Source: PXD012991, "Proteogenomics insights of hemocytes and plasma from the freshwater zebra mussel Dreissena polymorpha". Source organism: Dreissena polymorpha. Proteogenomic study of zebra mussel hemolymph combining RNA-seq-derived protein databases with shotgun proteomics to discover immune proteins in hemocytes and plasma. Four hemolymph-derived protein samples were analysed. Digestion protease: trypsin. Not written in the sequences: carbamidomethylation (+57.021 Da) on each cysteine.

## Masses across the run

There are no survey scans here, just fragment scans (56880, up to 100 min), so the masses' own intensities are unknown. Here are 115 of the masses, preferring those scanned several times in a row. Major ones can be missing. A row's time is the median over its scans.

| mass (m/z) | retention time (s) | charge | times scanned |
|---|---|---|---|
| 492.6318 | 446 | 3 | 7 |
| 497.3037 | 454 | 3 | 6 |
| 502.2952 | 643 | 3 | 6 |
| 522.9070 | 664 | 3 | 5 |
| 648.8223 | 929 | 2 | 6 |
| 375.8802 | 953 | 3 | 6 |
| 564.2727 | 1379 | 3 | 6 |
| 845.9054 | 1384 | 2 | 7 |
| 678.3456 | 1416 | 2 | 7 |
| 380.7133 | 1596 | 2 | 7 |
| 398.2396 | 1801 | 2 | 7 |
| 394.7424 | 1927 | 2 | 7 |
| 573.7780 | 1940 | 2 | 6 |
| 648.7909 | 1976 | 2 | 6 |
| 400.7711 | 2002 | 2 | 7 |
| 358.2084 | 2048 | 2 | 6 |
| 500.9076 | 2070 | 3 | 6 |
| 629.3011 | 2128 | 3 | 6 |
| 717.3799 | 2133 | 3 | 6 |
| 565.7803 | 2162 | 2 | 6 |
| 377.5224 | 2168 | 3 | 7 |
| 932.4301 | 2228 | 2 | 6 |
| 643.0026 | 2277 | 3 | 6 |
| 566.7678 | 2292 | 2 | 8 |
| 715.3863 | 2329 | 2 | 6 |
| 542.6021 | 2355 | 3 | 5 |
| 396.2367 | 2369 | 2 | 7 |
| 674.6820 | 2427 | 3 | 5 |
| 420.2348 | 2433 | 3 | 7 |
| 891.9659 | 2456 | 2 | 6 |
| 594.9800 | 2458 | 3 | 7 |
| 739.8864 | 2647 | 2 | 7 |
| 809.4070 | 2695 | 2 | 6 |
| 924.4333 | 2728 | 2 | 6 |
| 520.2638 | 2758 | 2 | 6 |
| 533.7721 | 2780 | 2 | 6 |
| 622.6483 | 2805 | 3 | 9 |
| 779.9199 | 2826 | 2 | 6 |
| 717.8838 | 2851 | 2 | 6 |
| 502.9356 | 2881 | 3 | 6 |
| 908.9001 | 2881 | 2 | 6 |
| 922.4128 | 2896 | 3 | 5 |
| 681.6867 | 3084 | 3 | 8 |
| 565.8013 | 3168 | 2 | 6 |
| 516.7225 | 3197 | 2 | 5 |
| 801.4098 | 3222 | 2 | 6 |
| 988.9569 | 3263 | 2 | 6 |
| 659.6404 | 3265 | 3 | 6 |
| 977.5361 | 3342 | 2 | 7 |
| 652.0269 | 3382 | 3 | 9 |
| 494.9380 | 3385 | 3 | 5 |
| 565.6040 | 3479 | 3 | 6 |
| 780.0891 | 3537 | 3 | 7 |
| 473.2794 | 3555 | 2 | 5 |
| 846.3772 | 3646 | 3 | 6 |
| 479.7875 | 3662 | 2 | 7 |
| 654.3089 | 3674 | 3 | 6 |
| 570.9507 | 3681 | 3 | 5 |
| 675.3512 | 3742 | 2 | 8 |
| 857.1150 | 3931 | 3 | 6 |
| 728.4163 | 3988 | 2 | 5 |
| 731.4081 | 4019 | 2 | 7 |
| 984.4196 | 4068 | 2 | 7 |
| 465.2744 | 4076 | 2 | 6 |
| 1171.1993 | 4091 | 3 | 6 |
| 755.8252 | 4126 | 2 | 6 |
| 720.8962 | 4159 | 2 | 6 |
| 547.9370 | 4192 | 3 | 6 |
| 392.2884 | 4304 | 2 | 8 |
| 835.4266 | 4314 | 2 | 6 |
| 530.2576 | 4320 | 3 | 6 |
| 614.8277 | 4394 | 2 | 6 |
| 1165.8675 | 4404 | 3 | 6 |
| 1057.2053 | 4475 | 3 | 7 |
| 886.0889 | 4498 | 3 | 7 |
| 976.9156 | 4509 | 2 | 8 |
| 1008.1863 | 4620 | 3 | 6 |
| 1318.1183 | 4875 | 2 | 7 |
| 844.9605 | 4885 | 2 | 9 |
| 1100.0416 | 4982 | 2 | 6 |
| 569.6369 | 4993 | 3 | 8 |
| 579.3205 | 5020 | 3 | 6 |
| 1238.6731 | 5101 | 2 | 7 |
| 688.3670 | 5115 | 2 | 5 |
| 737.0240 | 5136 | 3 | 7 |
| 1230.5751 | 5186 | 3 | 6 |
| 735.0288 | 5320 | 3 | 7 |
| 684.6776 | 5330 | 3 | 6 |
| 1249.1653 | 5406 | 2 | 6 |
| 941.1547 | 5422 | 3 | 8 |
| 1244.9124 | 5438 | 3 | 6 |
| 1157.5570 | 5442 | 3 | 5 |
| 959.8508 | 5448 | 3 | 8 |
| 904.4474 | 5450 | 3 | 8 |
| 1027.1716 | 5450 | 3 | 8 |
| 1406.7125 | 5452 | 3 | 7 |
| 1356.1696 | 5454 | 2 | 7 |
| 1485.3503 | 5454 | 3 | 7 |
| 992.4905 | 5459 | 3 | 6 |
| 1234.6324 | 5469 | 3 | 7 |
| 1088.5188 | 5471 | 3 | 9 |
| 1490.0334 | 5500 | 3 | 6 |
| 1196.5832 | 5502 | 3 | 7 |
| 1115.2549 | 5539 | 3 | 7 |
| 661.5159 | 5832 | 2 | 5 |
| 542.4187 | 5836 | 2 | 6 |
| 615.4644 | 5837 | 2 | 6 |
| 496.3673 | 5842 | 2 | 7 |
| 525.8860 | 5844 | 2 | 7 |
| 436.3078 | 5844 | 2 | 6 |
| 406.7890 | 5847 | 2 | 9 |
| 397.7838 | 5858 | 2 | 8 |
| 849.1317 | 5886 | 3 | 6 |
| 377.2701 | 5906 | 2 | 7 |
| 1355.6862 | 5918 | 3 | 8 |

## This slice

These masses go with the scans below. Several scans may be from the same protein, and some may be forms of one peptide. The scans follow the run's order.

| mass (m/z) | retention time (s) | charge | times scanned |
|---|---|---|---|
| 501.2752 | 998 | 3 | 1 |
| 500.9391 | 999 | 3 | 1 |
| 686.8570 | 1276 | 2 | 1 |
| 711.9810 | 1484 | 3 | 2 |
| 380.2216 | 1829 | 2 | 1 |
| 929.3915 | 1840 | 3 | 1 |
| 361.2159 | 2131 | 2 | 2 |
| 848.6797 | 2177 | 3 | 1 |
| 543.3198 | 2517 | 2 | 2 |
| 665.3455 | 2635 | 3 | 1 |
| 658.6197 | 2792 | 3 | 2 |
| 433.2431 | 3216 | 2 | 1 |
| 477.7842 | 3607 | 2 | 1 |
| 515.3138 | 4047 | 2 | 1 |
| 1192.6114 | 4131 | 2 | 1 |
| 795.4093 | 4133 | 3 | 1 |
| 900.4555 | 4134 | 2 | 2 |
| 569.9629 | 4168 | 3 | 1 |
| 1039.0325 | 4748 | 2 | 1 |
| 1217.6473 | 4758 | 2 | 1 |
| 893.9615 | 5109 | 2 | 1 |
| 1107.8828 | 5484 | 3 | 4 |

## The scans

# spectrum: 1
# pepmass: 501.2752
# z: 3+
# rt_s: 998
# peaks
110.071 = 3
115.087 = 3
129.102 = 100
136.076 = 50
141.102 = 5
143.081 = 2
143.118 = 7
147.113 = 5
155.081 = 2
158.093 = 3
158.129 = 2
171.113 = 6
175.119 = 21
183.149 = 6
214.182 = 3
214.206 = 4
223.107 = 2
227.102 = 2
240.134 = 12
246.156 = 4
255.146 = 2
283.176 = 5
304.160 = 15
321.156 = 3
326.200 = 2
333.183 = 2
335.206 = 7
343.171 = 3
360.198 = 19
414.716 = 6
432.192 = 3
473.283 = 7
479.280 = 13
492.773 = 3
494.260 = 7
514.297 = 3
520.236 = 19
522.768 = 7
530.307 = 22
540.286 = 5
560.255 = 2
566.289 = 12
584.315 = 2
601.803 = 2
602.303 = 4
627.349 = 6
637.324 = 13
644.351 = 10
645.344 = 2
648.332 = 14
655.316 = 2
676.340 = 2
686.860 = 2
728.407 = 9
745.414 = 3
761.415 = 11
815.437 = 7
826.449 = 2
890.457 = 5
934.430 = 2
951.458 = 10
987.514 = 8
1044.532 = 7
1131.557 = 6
Peak identities: 141.102: b3-H2O^2, 158.093: y1-NH3, 175.119: y1, 304.160: y2, 494.260: y8^2, 514.297: b6, 520.236: y4, 522.768: y9^2, 566.289: y10^2, 601.803: y11^2, 602.303: y11^2+i, 637.324: y12^2, 648.332: y5, 686.860: y13^2, 761.415: y6, 890.457: y7, 987.514: y8, 1044.532: y9, 1131.557: y10
Proposed peptide: KVAASGPELKSEER picked at isotope +1 (confidence 99%)
Protein: 14-3-3 domain-containing protein (DPMN_062437, A0A9D4C8W1)

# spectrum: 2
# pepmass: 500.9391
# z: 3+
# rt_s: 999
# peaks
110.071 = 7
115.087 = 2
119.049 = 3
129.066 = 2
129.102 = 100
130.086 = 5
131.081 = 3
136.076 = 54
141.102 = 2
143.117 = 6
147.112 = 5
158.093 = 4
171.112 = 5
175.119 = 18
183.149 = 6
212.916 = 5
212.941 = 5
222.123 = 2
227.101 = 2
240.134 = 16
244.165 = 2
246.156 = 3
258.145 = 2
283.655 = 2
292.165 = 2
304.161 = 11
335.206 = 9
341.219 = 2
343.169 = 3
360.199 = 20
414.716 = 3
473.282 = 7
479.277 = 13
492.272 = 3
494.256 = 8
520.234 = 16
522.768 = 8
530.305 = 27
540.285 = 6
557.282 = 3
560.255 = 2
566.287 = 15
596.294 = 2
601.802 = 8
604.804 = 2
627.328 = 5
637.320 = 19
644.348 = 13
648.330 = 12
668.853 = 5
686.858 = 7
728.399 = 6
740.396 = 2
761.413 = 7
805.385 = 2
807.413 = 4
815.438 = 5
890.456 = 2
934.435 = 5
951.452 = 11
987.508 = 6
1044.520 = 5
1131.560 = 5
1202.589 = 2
Peak identities: 141.102: b3-H2O^2, 158.093: y1-NH3, 175.119: y1, 304.161: y2, 494.256: y8^2, 520.234: y4, 522.768: y9^2, 557.282: y10-H2O^2, 566.287: y10^2, 601.802: y11^2, 637.320: y12^2, 648.330: y5, 686.858: y13^2, 740.396: b8, 761.413: y6, 890.456: y7, 987.508: y8, 1044.520: y9, 1131.560: y10, 1202.589: y11
Proposed peptide: KVAASGPELKSEER (confidence 99%)
Protein: 14-3-3 domain-containing protein (DPMN_062437, A0A9D4C8W1)
Probably co-isolated: YKEKGSYNGLNAR (3+, m/z 500.59): 246.156: y2, 292.165: b2, 360.199: y3, 473.282: y4, 530.305: y5, 644.348: y6, 807.413: y7

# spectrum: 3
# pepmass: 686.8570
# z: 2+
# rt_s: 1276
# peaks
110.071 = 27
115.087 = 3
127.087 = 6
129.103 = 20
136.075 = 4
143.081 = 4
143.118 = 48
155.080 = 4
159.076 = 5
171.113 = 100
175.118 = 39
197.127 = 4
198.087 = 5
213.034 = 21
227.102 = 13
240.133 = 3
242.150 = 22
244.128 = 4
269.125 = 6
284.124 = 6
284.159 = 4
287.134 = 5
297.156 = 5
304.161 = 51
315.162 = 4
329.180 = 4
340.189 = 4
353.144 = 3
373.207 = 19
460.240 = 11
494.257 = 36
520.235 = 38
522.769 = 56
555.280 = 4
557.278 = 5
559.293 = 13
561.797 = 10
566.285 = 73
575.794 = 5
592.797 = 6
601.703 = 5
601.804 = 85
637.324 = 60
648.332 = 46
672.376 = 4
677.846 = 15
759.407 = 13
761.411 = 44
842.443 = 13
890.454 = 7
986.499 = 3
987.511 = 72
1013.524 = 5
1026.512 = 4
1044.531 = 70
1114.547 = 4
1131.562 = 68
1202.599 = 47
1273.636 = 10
Compared with scan 2, the neutral mass is about 128.10 Da lighter. The peaks in common include that scan's y8^2, y9, y9^2, y10, y10^2, y11, y11^2 and y12^2.
Peak identities: 115.087: internal-AA-CO, 127.087: internal-GP-CO, 143.081: internal-AA, 143.118: a2, 155.080: internal-GP, 159.076: internal-AS, 171.113: b2, 175.118: y1, 227.102: internal-PE, 242.150: b3, 284.124: internal-GPE, 287.134: y2-NH3, 304.161: y2, 329.180: b4, 340.189: internal-PEL, 494.257: y8^2, 520.235: y4, 522.769: y9^2, 557.278: y10-H2O^2, 566.285: y10^2, 592.797: y11-H2O^2, 601.804: y11^2, 637.324: y12^2, 648.332: y5, 677.846: prec-H2O^2, 761.411: y6, 890.454: y7, 987.511: y8, 1026.512: y9-H2O, 1044.531: y9, 1131.562: y10, 1202.599: y11, 1273.636: y12
Proposed peptide: VAASGPELKSEER (confidence 99%)
Protein: 14-3-3 domain-containing protein (DPMN_062437, A0A9D4C8W1)

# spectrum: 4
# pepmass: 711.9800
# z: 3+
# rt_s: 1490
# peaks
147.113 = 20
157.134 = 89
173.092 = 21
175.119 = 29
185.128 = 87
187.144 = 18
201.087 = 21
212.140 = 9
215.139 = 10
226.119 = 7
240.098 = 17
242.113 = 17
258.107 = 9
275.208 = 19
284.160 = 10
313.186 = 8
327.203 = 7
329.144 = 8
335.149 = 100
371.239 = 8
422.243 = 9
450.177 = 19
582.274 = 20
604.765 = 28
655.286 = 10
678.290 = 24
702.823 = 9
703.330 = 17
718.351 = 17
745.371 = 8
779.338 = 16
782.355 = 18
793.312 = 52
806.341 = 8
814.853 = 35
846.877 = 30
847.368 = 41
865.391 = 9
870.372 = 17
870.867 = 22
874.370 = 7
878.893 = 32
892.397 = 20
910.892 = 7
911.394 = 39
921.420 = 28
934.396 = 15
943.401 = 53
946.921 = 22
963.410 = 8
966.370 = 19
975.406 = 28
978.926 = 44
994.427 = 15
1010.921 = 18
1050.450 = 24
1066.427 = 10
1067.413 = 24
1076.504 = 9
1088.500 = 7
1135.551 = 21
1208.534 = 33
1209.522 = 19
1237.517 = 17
Peak identities: 147.113: y1, 157.134: a2, 185.128: b2, 275.208: y2, 329.144: internal-AEQ, 422.243: y3, 582.274: y4, 718.351: y6-CH4SO, 782.355: y6, 865.391: y7-CH4SO, 910.892: y14^2, 943.401: y15-CH4SO^2, 975.406: y15^2, 978.926: y16-CH4SO^2, 994.427: y8-CH4SO, 1010.921: y16^2, 1076.504: b9
Proposed peptide: LAEQAERYDEM[+15.9949]AECM[+15.9949]KK (confidence 99%)
Protein: 14-3-3 domain-containing protein (DPMN_062437, A0A9D4C8W1)

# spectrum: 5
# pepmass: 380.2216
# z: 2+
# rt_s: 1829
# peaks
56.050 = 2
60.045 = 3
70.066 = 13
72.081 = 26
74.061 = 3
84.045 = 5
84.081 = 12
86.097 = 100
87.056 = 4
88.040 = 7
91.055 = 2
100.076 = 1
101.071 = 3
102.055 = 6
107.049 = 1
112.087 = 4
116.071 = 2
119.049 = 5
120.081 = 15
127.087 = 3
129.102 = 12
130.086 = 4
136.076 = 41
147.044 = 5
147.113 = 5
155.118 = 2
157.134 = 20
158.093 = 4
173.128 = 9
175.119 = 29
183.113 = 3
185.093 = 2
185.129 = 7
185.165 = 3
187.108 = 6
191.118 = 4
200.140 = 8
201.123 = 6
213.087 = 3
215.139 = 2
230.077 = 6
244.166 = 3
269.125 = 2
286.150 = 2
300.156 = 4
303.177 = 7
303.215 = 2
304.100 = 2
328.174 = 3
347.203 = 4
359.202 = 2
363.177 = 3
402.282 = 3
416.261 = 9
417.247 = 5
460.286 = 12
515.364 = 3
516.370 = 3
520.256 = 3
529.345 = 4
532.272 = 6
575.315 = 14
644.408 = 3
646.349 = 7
Peak identities: 74.061: Imm-T, 86.097: Imm-L/I, 88.040: Imm-D, 112.087: Imm-R-NH3, 157.134: a2, 158.093: y1-NH3, 175.119: y1, 185.129: b2, 300.156: b3, 347.203: y3, 460.286: y4, 575.315: y5, 646.349: y6
Proposed peptide: LADLTAR (confidence 95%)
Protein: Hypoxia up-regulated protein 1 (DPMN_127647, A0A9D4GY04)

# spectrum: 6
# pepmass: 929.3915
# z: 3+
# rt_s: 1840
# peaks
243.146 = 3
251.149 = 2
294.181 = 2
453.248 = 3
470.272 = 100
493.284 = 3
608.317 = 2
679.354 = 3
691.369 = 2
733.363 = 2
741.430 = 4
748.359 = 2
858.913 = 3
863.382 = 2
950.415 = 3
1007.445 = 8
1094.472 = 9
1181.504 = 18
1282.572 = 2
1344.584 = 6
Peak identities: 243.146: b2, 251.149: internal-HL, 453.248: y4-NH3, 470.272: y4, 493.284: b4, 608.317: b5, 679.354: b6, 733.363: b7-NH3, 748.359: y6, 863.382: y7, 950.415: y8, 1007.445: y9, 1094.472: y10, 1181.504: y11, 1282.572: b12, 1344.584: y12
Proposed peptide: NKHLDAAQDDSSCYSSGSDYDPPTR (confidence 99%)
Protein: La-related protein 6 (DPMN_107588, A0A9D4QK00)

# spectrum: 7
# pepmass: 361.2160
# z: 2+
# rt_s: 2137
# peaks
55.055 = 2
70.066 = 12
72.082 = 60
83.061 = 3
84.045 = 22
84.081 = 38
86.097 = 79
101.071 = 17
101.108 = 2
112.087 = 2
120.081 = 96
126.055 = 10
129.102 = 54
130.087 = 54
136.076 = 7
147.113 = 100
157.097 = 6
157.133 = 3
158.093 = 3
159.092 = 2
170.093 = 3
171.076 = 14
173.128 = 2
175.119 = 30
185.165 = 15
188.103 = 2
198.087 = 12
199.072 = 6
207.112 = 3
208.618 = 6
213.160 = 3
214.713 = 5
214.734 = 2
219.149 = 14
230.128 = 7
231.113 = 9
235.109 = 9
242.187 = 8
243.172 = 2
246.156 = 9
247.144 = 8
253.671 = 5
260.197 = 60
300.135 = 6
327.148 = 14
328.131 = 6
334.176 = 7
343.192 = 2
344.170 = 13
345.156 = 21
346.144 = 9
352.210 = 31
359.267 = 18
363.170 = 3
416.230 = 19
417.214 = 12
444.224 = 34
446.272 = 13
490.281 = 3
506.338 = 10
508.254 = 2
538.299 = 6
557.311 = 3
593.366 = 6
Peak identities: -
Proposed peptide: unassigned

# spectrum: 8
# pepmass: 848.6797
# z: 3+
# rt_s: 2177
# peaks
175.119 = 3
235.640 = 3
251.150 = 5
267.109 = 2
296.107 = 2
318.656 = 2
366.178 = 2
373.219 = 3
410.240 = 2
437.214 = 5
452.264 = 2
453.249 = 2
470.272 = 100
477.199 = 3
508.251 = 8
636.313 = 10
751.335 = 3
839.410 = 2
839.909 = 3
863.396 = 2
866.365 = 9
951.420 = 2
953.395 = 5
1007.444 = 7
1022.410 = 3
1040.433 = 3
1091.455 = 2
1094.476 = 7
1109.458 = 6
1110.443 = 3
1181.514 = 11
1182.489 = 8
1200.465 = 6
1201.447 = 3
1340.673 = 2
Relative to scan 6, this peptide measures about 242.14 Da lighter. The peaks in common include that scan's y4, y7, y9, y10 and y11. Moved by the same mass: scan 6's b4 to 251.150 (b2 here), b5 to 366.178 (b3 here), b6 to 437.214 (b4 here), b12 to 1040.433 (b10 here).
Peak identities: 175.119: y1, 235.640: y4^2, 251.150: b2, 318.656: b6^2, 366.178: b3, 373.219: y3, 437.214: b4, 452.264: y4-H2O, 453.249: y4-NH3, 470.272: y4, 477.199: b9^2, 508.251: b5, 636.313: b6, 751.335: b7, 863.396: y7, 866.365: b8, 953.395: b9, 1007.444: y9, 1022.410: b10-H2O, 1040.433: b10, 1094.476: y10, 1181.514: y11, 1200.465: b11
Proposed peptide: HLDAAQDDSSCYSSGSDYDPPTR (confidence 99%)
Protein: La-related protein 6 (DPMN_107588, A0A9D4QK00)

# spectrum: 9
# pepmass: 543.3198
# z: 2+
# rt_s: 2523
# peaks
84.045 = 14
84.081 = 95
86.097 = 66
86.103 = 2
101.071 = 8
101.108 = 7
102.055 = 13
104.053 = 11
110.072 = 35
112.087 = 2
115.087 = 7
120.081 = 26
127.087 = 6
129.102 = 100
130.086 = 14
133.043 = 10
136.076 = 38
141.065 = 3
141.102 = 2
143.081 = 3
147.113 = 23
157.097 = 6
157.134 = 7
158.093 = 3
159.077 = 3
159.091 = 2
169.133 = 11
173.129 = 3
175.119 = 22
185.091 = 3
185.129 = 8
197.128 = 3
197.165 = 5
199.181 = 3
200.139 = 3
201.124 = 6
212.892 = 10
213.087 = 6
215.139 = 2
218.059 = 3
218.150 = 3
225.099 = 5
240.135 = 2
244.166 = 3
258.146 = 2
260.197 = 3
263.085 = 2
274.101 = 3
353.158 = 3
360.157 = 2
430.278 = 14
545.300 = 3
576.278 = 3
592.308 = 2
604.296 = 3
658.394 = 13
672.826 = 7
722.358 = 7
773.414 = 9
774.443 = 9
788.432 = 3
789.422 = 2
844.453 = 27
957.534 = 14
Peak identities: 84.081: Imm-K-NH3, 86.097: Imm-L/I, 101.108: a1, 112.087: Imm-R-NH3, 158.093: y1-NH3, 175.119: y1, 430.278: y4, 545.300: y5, 658.394: y6, 773.414: y7, 844.453: y8, 957.534: y9
Proposed peptide: KLADLDGVVR (confidence 99%)
Protein: La-related protein 6 (DPMN_107588, A0A9D4QK00)

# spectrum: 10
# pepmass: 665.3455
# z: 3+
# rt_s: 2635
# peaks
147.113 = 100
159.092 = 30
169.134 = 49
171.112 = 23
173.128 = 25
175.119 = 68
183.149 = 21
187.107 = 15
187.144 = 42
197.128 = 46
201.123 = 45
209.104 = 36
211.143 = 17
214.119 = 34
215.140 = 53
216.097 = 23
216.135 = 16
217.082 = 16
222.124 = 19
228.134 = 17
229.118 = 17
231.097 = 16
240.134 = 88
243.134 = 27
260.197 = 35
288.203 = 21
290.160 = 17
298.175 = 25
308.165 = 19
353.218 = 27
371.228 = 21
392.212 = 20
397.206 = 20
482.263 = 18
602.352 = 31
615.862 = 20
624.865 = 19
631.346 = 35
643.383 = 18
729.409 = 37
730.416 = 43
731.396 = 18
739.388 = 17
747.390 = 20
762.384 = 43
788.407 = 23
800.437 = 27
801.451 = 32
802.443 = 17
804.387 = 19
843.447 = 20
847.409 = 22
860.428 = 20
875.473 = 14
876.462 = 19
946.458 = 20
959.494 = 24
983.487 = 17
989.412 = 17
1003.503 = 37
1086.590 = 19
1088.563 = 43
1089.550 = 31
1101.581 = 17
Peak identities: 147.113: y1, 240.134: b2-H2O, 260.197: y2, 353.218: b3-H2O, 371.228: b3, 482.263: b4-H2O, 729.409: y6-H2O, 739.388: b6-H2O, 860.428: y14-NH3^2
Proposed peptide: EKIEKELTEM[+15.9949]CEVVIK (confidence 40%)
Protein: 14-3-3 domain-containing protein (DPMN_062437, A0A9D4C8W1), if the peptide is right

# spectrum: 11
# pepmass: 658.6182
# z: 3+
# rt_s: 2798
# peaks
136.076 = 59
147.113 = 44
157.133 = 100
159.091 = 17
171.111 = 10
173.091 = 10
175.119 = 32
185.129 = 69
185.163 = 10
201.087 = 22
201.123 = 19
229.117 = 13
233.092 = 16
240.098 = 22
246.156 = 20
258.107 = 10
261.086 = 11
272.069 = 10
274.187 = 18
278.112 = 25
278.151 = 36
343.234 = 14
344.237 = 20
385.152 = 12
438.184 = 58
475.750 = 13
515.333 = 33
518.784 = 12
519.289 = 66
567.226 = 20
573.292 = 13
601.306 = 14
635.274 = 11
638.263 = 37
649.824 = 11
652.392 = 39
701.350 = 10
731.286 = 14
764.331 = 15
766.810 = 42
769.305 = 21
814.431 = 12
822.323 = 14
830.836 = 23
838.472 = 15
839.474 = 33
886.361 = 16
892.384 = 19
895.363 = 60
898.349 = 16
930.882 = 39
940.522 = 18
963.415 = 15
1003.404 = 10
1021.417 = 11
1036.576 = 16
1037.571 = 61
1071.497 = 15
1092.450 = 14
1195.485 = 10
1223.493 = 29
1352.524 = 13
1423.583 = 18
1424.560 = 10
Relative to scan 4, the neutral mass is about 160.09 Da lighter. Recurring here: scan 4's b2 and y1. Shifted by that mass, divided by the ion's charge: that scan's y14^2 to 830.836 (y13^2 here), y15^2 to 895.363 (y14^2 here), y16^2 to 930.882 (y15^2 here).
Peak identities: 136.076: Imm-Y, 147.113: y1, 157.133: a2, 173.091: internal-AE-CO, 185.129: b2, 201.087: internal-AE, 240.098: internal-EQ-H2O, 258.107: internal-EQ, 278.151: y2, 385.152: y6^2, 438.184: y3, 567.226: y4, 638.263: y5, 766.810: y12^2, 769.305: y6, 822.323: y13-NH3^2, 830.836: y13^2, 886.361: y14-H2O^2, 895.363: y14^2, 898.349: y7, 930.882: y15^2
Proposed peptide: LAEQAERYDEMAECMK (confidence 99%)
Protein: 14-3-3 domain-containing protein (DPMN_062437, A0A9D4C8W1)

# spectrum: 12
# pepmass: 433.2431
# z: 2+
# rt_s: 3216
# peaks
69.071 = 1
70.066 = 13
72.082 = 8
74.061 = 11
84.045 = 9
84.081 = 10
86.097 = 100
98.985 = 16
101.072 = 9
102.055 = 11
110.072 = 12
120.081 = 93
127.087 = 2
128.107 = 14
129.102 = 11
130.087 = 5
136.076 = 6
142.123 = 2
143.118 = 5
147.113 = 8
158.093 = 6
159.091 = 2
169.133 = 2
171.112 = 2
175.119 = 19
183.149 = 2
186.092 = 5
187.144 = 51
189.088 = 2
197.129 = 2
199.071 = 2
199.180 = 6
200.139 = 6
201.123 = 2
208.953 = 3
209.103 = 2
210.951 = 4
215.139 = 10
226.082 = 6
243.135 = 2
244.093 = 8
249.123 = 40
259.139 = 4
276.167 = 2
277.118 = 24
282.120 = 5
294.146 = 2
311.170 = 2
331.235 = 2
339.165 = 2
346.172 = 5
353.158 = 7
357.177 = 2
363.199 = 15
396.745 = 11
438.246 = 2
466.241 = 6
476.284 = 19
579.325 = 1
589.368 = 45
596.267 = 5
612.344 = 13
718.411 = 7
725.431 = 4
Peak identities: 74.061: Imm-T, 84.045: Imm-E-H2O, 86.097: Imm-L/I, 102.055: Imm-E, 120.081: Imm-F, 158.093: y1-NH3, 175.119: y1, 189.088: internal-ST, 201.123: internal-LS, 215.139: internal-EL-CO, 243.135: internal-EL, 249.123: a2, 259.139: y2-NH3, 276.167: y2, 277.118: b2, 346.172: y3-NH3, 363.199: y3, 476.284: y4, 589.368: y5, 718.411: y6
Proposed peptide: FELLSTR (confidence 99%)
Protein: Phospholipase A2 (DPMN_033709, A0A9D4M668)

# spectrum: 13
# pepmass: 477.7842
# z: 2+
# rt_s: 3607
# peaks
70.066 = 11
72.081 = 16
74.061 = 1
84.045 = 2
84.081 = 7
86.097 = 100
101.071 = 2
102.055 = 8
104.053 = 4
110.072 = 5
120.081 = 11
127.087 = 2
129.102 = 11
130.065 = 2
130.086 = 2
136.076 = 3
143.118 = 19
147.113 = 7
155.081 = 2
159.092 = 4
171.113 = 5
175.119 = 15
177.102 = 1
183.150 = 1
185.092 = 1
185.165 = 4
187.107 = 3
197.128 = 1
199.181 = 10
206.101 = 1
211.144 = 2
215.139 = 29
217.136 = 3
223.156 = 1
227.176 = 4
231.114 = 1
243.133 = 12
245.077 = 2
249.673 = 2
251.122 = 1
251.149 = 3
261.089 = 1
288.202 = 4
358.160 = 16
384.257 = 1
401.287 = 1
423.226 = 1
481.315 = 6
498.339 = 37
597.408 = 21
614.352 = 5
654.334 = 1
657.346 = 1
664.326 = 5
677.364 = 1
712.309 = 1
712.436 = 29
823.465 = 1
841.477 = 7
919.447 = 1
Peak identities: 70.066: Imm-P, 72.081: Imm-V, 84.045: Imm-E-H2O, 86.097: Imm-L/I, 102.055: Imm-E, 175.119: y1, 183.150: internal-PL-CO, 197.128: internal-VP, 199.181: internal-LL-CO, 211.144: internal-PL, 215.139: a2, 227.176: internal-LL, 243.133: b2, 245.077: internal-ED, 249.673: y4^2, 288.202: y2, 358.160: b3, 384.257: y3-NH3, 401.287: y3, 481.315: y4-NH3, 498.339: y4, 597.408: y5, 712.436: y6, 823.465: y7-H2O, 841.477: y7
Proposed peptide: LEDVPLLR (confidence 99%)
Protein: Phospholipase A2 (DPMN_033709, A0A9D4M668)

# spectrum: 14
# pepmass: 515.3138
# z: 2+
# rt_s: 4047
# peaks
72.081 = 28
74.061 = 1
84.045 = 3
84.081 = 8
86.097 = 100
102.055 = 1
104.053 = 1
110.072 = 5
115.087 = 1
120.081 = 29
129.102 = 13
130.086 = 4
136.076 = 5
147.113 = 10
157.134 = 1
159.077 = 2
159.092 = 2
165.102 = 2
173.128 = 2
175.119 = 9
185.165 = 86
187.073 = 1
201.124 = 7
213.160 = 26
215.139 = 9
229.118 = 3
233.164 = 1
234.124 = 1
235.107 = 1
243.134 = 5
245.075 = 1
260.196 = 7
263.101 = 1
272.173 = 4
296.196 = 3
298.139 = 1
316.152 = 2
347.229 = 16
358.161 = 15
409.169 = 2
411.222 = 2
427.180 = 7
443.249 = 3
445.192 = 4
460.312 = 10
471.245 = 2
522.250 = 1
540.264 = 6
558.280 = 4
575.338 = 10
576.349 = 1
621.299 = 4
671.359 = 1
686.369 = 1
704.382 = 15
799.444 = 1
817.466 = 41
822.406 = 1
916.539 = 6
Peak identities: 72.081: Imm-V, 84.045: Imm-E-H2O, 84.081: Imm-K-NH3, 86.097: Imm-L/I, 102.055: Imm-E, 129.102: y1-H2O, 130.086: y1-NH3, 147.113: y1, 173.128: internal-IS-CO, 185.165: a2, 201.124: internal-IS, 213.160: b2, 215.139: internal-LE-CO, 229.118: internal-DI, 243.134: internal-LE, 245.075: internal-ED, 260.196: y2, 298.139: internal-DIS-H2O, 316.152: internal-DIS, 347.229: y3, 358.161: internal-LED, 445.192: internal-EDIS, 460.312: y4, 471.245: internal-LEDI, 575.338: y5, 686.369: y6-H2O, 704.382: y6, 817.466: y7, 916.539: y8
Proposed peptide: LVLEDISLK (confidence 99%)
Protein: Hypoxia up-regulated protein 1 (DPMN_127647, A0A9D4GY04)

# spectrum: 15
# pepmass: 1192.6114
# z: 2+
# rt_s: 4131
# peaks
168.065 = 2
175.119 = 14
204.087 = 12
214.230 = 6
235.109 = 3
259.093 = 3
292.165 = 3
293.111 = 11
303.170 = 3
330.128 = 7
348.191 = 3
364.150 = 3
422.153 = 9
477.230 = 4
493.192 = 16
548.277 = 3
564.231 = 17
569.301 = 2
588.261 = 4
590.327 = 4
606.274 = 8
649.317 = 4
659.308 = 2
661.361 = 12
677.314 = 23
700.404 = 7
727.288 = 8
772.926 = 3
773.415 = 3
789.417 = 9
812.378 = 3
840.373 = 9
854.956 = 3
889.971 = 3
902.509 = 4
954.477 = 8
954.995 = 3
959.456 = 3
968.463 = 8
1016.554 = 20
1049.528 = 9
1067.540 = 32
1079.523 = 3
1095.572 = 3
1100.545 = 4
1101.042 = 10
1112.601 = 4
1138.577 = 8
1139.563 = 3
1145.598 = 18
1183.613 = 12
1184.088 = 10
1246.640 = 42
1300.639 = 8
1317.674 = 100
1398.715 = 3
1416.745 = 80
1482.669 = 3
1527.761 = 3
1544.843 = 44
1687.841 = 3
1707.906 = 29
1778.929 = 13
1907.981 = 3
Peak identities: 175.119: y1, 235.109: internal-AY, 259.093: internal-EE, 292.165: internal-YK, 293.111: internal-YE, 330.128: internal-EEA, 348.191: b3, 364.150: internal-AYE, 422.153: internal-YEE, 477.230: b4, 493.192: internal-AYEE, 588.261: b5-H2O, 590.327: y5, 606.274: b5, 649.317: a6, 659.308: b6-H2O, 661.361: y6, 677.314: b6, 772.926: y14^2, 789.417: y7, 812.378: a7, 840.373: b7, 889.971: y16^2, 902.509: y8, 954.477: y17^2, 968.463: b8, 1016.554: y9, 1049.528: b9-H2O, 1067.540: b9, 1100.545: y19^2, 1101.042: y19^2+i, 1138.577: b10, 1145.598: y10, 1183.613: prec-H2O^2, 1184.088: prec-NH3^2, 1246.640: y11, 1300.639: y12-NH3, 1317.674: y12, 1398.715: y13-H2O, 1416.745: y13, 1544.843: y14, 1707.906: y15, 1778.929: y16, 1907.981: y17
Proposed peptide: IAYEEAYKVATENLQATNSIR (confidence 99%)
Protein: 14-3-3 domain-containing protein (DPMN_062437, A0A9D4C8W1)

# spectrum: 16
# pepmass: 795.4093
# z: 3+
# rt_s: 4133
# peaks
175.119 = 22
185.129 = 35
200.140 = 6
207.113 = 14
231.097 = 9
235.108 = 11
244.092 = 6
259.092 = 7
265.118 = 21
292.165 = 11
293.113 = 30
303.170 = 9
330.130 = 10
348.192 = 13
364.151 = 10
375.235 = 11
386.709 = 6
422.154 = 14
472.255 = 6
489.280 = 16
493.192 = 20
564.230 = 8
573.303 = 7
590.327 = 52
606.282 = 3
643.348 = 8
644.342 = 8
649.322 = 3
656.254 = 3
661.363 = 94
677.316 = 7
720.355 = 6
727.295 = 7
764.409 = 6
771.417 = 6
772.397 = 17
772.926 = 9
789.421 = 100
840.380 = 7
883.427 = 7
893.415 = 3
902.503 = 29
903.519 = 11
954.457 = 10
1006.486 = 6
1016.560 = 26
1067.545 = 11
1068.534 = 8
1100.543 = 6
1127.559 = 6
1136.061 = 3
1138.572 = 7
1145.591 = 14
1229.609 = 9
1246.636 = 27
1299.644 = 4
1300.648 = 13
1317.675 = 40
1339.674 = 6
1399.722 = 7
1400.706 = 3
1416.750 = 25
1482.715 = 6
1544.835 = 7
The same neutral mass as scan 15, at another charge and at about the same time. Shared peaks include that scan's y9, y10, y11, y12, y13, y14, y14^2 and y19^2.
Peak identities: 175.119: y1, 185.129: b2, 207.113: internal-AY-CO, 231.097: internal-TE, 235.108: internal-AY, 244.092: internal-EN, 259.092: internal-EE, 265.118: internal-YE-CO, 292.165: internal-YK, 293.113: internal-YE, 330.130: internal-EEA, 348.192: b3, 364.151: internal-AYE, 375.235: y3, 422.154: internal-YEE, 472.255: y4-NH3, 489.280: y4, 493.192: internal-AYEE, 573.303: y10^2, 590.327: y5, 606.282: b5, 643.348: y6-H2O, 644.342: y6-NH3, 649.322: a6, 661.363: y6, 677.316: b6, 764.409: y14-NH3^2, 771.417: y7-H2O, 772.397: y7-NH3, 772.926: y14^2, 789.421: y7, 840.380: b7, 902.503: y8, 1016.560: y9, 1067.545: b9, 1100.543: y19^2, 1136.061: y20^2, 1138.572: b10, 1145.591: y10, 1229.609: y11-NH3, 1246.636: y11, 1300.648: y12-NH3, 1317.675: y12, 1399.722: y13-NH3, 1416.750: y13, 1482.715: b13, 1544.835: y14
Proposed peptide: IAYEEAYKVATENLQATNSIR (confidence 99%)
Protein: 14-3-3 domain-containing protein (DPMN_062437, A0A9D4C8W1)

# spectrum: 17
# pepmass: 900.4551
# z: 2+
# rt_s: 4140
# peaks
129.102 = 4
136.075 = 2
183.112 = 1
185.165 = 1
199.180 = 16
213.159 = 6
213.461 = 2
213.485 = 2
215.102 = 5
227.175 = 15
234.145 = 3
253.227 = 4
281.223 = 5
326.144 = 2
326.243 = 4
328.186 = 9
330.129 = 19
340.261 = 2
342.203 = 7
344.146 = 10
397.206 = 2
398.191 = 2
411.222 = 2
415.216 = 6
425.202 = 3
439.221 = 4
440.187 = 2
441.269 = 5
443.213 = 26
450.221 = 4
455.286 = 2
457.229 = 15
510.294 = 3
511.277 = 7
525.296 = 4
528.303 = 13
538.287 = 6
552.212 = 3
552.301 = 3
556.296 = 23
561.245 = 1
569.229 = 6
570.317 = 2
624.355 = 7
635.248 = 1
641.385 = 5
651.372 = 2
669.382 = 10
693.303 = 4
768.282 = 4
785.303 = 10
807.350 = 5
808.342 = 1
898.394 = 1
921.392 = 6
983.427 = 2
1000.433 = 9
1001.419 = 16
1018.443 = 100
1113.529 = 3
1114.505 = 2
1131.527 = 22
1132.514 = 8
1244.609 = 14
Peak identities: 129.102: y1-H2O, 185.165: internal-VL-CO, 199.180: a2, 213.159: internal-VL, 215.102: internal-DV, 227.175: b2, 234.145: y2, 326.144: internal-PNN, 326.243: internal-VLL, 328.186: internal-DVL, 330.129: internal-DDV, 342.203: b3, 344.146: internal-LDD, 439.221: b4-H2O, 440.187: internal-PNNN, 441.269: internal-DVLL, 443.213: internal-LDDV, 450.221: y4, 457.229: b4, 528.303: a5, 538.287: b5-H2O, 556.296: b5, 561.245: y5-H2O, 569.229: internal-PNNNE, 641.385: a6, 651.372: b6-H2O, 669.382: b6, 693.303: y6, 807.350: y7, 921.392: y8, 1000.433: y9-H2O, 1001.419: y9-NH3, 1018.443: y9, 1113.529: y10-H2O, 1114.505: y10-NH3, 1131.527: y10, 1244.609: y11
Proposed peptide: LLDDVLLPNNNETDSK (confidence 99%)
Protein: 14-3-3 domain-containing protein (DPMN_062437, A0A9D4C8W1)

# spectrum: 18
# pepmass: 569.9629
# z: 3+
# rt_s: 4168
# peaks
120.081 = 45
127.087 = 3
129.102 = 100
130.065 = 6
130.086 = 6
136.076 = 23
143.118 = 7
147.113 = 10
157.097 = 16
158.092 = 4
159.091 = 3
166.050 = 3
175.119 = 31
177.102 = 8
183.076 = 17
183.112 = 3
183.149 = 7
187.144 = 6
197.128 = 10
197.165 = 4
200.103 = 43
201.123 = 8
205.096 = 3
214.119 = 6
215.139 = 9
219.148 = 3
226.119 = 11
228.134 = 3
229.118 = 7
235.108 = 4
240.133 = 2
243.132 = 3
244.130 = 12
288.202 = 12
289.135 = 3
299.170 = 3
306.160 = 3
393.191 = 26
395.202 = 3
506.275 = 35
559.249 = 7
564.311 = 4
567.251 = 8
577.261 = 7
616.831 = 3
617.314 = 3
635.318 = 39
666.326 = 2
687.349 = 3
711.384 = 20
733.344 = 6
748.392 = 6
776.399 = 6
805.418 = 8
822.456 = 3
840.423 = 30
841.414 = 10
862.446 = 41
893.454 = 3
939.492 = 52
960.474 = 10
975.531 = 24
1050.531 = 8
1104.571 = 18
Peak identities: 120.081: Imm-F, 129.102: a2, 157.097: b2, 158.092: y1-NH3, 175.119: y1, 177.102: internal-GF-CO, 183.112: internal-IS-H2O, 201.123: internal-IS, 205.096: internal-GF, 214.119: b3, 215.139: internal-EL-CO, 228.134: internal-LGG, 243.132: internal-EL, 244.130: internal-DK, 289.135: y2-NH3, 306.160: y2, 393.191: y3, 506.275: y4, 616.831: y11^2, 617.314: y5-H2O, 635.318: y5, 733.344: b7, 776.399: y14^2, 805.418: y7, 862.446: y8, 960.474: b10, 975.531: y9, 1104.571: y10
Proposed peptide: GVGFDKELGGLEISMR (confidence 99%)
Protein: Hypoxia up-regulated protein 1 (DPMN_127647, A0A9D4GY04)
Probably co-isolated: AQVEFFELR (2+, m/z 569.80): 200.103: b2, 288.202: y2, 299.170: b3, 564.311: y4, 711.384: y5, 840.423: y6, 939.492: y7

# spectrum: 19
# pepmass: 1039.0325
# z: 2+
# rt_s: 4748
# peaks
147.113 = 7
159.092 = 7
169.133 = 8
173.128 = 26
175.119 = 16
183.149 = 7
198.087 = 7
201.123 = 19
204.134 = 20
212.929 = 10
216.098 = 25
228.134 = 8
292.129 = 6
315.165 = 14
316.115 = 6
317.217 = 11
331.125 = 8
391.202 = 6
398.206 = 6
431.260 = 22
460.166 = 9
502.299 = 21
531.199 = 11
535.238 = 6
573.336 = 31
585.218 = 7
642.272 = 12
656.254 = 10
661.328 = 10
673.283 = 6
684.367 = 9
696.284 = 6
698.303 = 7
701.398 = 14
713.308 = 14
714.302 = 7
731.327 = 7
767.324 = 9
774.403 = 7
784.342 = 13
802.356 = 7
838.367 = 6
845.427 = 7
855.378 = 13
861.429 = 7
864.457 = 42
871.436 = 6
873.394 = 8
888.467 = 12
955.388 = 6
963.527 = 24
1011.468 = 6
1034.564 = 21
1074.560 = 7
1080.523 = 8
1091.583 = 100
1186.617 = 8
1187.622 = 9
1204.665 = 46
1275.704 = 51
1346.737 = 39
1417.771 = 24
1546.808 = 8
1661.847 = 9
Peak identities: 147.113: y1, 173.128: a2, 198.087: internal-NT-H2O, 201.123: b2, 204.134: y2, 216.098: internal-NT, 228.134: internal-IN, 292.129: internal-YQ, 315.165: b3, 316.115: internal-DEA, 317.217: y3, 331.125: internal-NTD, 398.206: b4-H2O, 431.260: y4, 460.166: internal-NTDE, 502.299: y5, 573.336: y6, 642.272: b6-H2O, 684.367: y7-NH3, 701.398: y7, 713.308: b7-H2O, 731.327: b7, 784.342: b8-H2O, 802.356: b8, 855.378: b9-H2O, 864.457: y8, 873.394: b9, 963.527: y9, 1034.564: y10, 1074.560: y11-NH3, 1091.583: y11, 1204.665: y12, 1275.704: y13, 1346.737: y14, 1417.771: y15, 1546.808: y16, 1661.847: y17
Proposed peptide: SINTDEAAALGAVYQAANLGK (confidence 99%)
Protein: Hypoxia up-regulated protein 1 (DPMN_127647, A0A9D4GY04)

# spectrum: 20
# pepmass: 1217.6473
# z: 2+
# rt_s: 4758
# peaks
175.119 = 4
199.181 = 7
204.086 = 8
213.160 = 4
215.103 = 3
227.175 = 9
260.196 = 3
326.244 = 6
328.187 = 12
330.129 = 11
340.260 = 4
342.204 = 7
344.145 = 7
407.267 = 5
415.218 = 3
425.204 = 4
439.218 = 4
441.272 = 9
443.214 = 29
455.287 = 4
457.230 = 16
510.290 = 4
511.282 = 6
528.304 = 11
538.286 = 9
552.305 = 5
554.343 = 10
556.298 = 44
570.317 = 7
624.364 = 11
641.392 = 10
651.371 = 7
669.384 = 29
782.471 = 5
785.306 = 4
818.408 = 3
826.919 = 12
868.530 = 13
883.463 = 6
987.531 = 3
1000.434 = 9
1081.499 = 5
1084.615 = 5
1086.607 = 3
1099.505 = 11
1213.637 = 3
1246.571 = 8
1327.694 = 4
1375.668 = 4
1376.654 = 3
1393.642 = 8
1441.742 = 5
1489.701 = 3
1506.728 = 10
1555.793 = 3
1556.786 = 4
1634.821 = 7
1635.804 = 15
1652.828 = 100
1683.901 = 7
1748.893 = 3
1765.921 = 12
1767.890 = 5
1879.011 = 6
Against scan 17, the neutral mass is about 634.38 Da heavier. Recurring here: that scan's b2, b3, b4, b5 and b6. Moved by the same mass: scan 17's y2 to 868.530 (y7 here), y4 to 1084.615 (y9 here), y6 to 1327.694 (y11 here), y7 to 1441.742 (y12 here), y8 to 1555.793 (y13 here).
Peak identities: 199.181: a2, 213.160: internal-VL, 215.103: internal-DV, 227.175: b2, 260.196: y2, 326.244: internal-VLL, 328.187: internal-DVL, 330.129: internal-DDV, 342.204: b3, 344.145: internal-LDD, 407.267: y3, 439.218: b4-H2O, 441.272: internal-DVLL, 443.214: internal-LDDV, 457.230: b4, 528.304: a5, 538.286: b5-H2O, 554.343: y4, 556.298: b5, 641.392: a6, 651.371: b6-H2O, 669.384: b6, 782.471: b7, 818.408: y14-NH3^2, 826.919: y14^2, 868.530: y7, 883.463: y15^2, 1084.615: y9, 1213.637: y10, 1327.694: y11, 1441.742: y12, 1555.793: y13, 1556.786: y13+i, 1634.821: y14-H2O, 1635.804: b15-H2O, 1652.828: y14, 1748.893: y15-NH3, 1765.921: y15, 1879.011: y16
Proposed peptide: LLDDVLLPNNNETDSKVFFLK (confidence 99%)
Protein: 14-3-3 domain-containing protein (DPMN_062437, A0A9D4C8W1)

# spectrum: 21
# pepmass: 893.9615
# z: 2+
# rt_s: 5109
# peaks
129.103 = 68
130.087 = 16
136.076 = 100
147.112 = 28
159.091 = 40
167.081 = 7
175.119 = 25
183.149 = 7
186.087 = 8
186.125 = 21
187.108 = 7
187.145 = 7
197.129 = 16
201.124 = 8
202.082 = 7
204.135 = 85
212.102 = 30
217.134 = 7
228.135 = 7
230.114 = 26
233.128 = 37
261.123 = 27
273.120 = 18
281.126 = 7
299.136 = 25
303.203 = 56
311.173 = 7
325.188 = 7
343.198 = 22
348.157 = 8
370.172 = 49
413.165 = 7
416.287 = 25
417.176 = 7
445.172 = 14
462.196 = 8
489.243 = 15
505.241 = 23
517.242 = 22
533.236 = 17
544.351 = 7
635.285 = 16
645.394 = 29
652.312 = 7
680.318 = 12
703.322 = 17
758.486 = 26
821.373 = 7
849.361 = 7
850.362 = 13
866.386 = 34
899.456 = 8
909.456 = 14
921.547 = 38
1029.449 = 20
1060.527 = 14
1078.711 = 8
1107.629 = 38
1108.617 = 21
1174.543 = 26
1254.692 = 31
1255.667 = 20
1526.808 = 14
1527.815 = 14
Peak identities: 129.103: y1-H2O, 130.087: y1-NH3, 136.076: Imm-Y, 147.112: y1, 159.091: Imm-W, 186.087: internal-NA, 186.125: y2-H2O, 187.108: y2-NH3, 202.082: internal-SN, 204.135: y2, 212.102: internal-TQ-H2O, 230.114: internal-TQ, 233.128: a2, 261.123: b2, 273.120: internal-SNA, 281.126: internal-PSN-H2O, 299.136: internal-PSN, 303.203: y3, 325.188: internal-LTQ-H2O, 343.198: internal-LTQ, 348.157: b3, 370.172: internal-PSNA, 416.287: y4, 445.172: b4-NH3, 462.196: b4, 505.241: a5, 517.242: internal-PSNAF, 533.236: b5, 544.351: y5, 645.394: y6, 703.322: internal-PSNAFW, 758.486: y7, 849.361: b7-NH3, 866.386: b7, 921.547: y8, 1029.449: b8, 1107.629: y9, 1254.692: y10, 1526.808: y13, 1527.815: y13+i
Proposed peptide: YPSNAFWYLTQIVGK (confidence 99%)
Protein: Hypoxia up-regulated protein 1 (DPMN_127647, A0A9D4GY04)

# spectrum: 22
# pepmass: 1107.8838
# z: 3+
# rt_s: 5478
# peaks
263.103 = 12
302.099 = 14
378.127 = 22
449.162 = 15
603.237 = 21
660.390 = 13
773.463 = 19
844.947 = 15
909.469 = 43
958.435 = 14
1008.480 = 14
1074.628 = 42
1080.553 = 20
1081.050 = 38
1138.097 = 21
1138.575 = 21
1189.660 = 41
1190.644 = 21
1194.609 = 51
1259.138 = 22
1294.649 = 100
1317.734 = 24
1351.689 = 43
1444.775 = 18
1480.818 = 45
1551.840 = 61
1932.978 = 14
Peak identities: 263.103: internal-FD, 302.099: internal-DDA, 378.127: internal-FDD, 449.162: internal-AFDD, 603.237: b6-H2O, 660.390: y5, 773.463: y6, 844.947: y14^2, 909.469: y15^2, 1074.628: y9, 1080.553: y18^2, 1081.050: y18^2+i, 1189.660: y10, 1194.609: y20^2, 1259.138: y21^2, 1294.649: y22^2, 1317.734: y11, 1480.818: y12, 1551.840: y13, 1932.978: y16
Proposed peptide: TAFDDAIAELDNLDEHAYKDSTLIMQLLR (confidence 99%)
Protein: 14-3-3 domain-containing protein (DPMN_062437, A0A9D4C8W1)

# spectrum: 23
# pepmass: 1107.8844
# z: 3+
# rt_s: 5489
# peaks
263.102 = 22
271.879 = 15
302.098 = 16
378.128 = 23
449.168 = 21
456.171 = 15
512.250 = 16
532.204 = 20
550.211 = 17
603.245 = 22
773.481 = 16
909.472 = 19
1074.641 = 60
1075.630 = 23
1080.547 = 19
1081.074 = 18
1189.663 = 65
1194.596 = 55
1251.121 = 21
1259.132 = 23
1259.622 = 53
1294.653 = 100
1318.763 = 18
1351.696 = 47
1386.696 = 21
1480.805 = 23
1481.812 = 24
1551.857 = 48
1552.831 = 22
The same precursor as scan 22 and at about the same time. Shared peaks include that scan's y10, y12, y13, y15^2, y18^2, y20^2, y21^2 and y22^2.
Peak identities: 263.102: internal-FD, 302.098: internal-DDA, 378.128: internal-FDD, 449.168: internal-AFDD, 532.204: b5-H2O, 550.211: b5, 603.245: b6-H2O, 773.481: y6, 909.472: y15^2, 1074.641: y9, 1080.547: y18^2, 1189.663: y10, 1194.596: y20^2, 1259.132: y21^2, 1294.653: y22^2, 1386.696: y24^2, 1480.805: y12, 1481.812: y12+i, 1551.857: y13
Proposed peptide: TAFDDAIAELDNLDEHAYKDSTLIMQLLR (confidence 90%)
Protein: 14-3-3 domain-containing protein (DPMN_062437, A0A9D4C8W1)

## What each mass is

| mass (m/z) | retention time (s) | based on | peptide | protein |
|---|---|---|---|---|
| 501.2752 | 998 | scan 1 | KVAASGPELKSEER picked at isotope +1 | 14-3-3 domain-containing protein (A0A9D4C8W1) |
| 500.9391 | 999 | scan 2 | KVAASGPELKSEER | 14-3-3 domain-containing protein (A0A9D4C8W1) |
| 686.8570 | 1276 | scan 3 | VAASGPELKSEER | 14-3-3 domain-containing protein (A0A9D4C8W1) |
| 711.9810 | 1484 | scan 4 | LAEQAERYDEM[+15.9949]AECM[+15.9949]KK | 14-3-3 domain-containing protein (A0A9D4C8W1) |
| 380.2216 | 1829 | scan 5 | LADLTAR | Hypoxia up-regulated protein 1 (A0A9D4GY04) |
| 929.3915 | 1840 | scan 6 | NKHLDAAQDDSSCYSSGSDYDPPTR | La-related protein 6 (A0A9D4QK00) |
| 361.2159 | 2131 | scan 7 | unknown | - |
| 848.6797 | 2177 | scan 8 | HLDAAQDDSSCYSSGSDYDPPTR | La-related protein 6 (A0A9D4QK00) |
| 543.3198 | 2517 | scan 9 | KLADLDGVVR | La-related protein 6 (A0A9D4QK00) |
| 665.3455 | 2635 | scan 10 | EKIEKELTEM[+15.9949]CEVVIK (only a guess) | 14-3-3 domain-containing protein (A0A9D4C8W1), if the peptide is right |
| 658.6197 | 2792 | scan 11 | LAEQAERYDEMAECMK | 14-3-3 domain-containing protein (A0A9D4C8W1) |
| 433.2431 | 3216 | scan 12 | FELLSTR | Phospholipase A2 (A0A9D4M668) |
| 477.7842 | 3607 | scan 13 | LEDVPLLR | Phospholipase A2 (A0A9D4M668) |
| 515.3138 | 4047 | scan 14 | LVLEDISLK | Hypoxia up-regulated protein 1 (A0A9D4GY04) |
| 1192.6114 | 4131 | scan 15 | IAYEEAYKVATENLQATNSIR | 14-3-3 domain-containing protein (A0A9D4C8W1) |
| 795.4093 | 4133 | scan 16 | IAYEEAYKVATENLQATNSIR | 14-3-3 domain-containing protein (A0A9D4C8W1) |
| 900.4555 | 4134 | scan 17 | LLDDVLLPNNNETDSK | 14-3-3 domain-containing protein (A0A9D4C8W1) |
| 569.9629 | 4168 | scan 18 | GVGFDKELGGLEISMR | Hypoxia up-regulated protein 1 (A0A9D4GY04) |
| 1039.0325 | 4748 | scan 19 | SINTDEAAALGAVYQAANLGK | Hypoxia up-regulated protein 1 (A0A9D4GY04) |
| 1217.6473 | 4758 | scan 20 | LLDDVLLPNNNETDSKVFFLK | 14-3-3 domain-containing protein (A0A9D4C8W1) |
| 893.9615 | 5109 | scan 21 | YPSNAFWYLTQIVGK | Hypoxia up-regulated protein 1 (A0A9D4GY04) |
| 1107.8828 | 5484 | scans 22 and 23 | TAFDDAIAELDNLDEHAYKDSTLIMQLLR | 14-3-3 domain-containing protein (A0A9D4C8W1) |

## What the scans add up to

- Scans 1, 2, 3, 4, 11, 15, 16, 17, 20, 22 and 23: 8 peptides of 14-3-3 domain-containing protein (DPMN_062437, A0A9D4C8W1). These scans cover residues 14-43, 101-121, 146-166 and 193-221 of its 237 residues. Scan 10 may belong here too.
- Scans 5, 14, 18, 19 and 21: 5 peptides of Hypoxia up-regulated protein 1 (DPMN_127647, A0A9D4GY04). These scans cover residues 83-97, 257-272, 400-420, 718-724 and 884-892 of its 1013 residues.
- Scans 6, 8 and 9: 3 peptides of La-related protein 6 (DPMN_107588, A0A9D4QK00). These scans cover residues 316-340 and 460-469 of its 493 residues.
- Scans 12 and 13: 2 peptides of Phospholipase A2 (DPMN_033709, A0A9D4M668). These scans cover residues 513-519 and 769-776 of its 830 residues.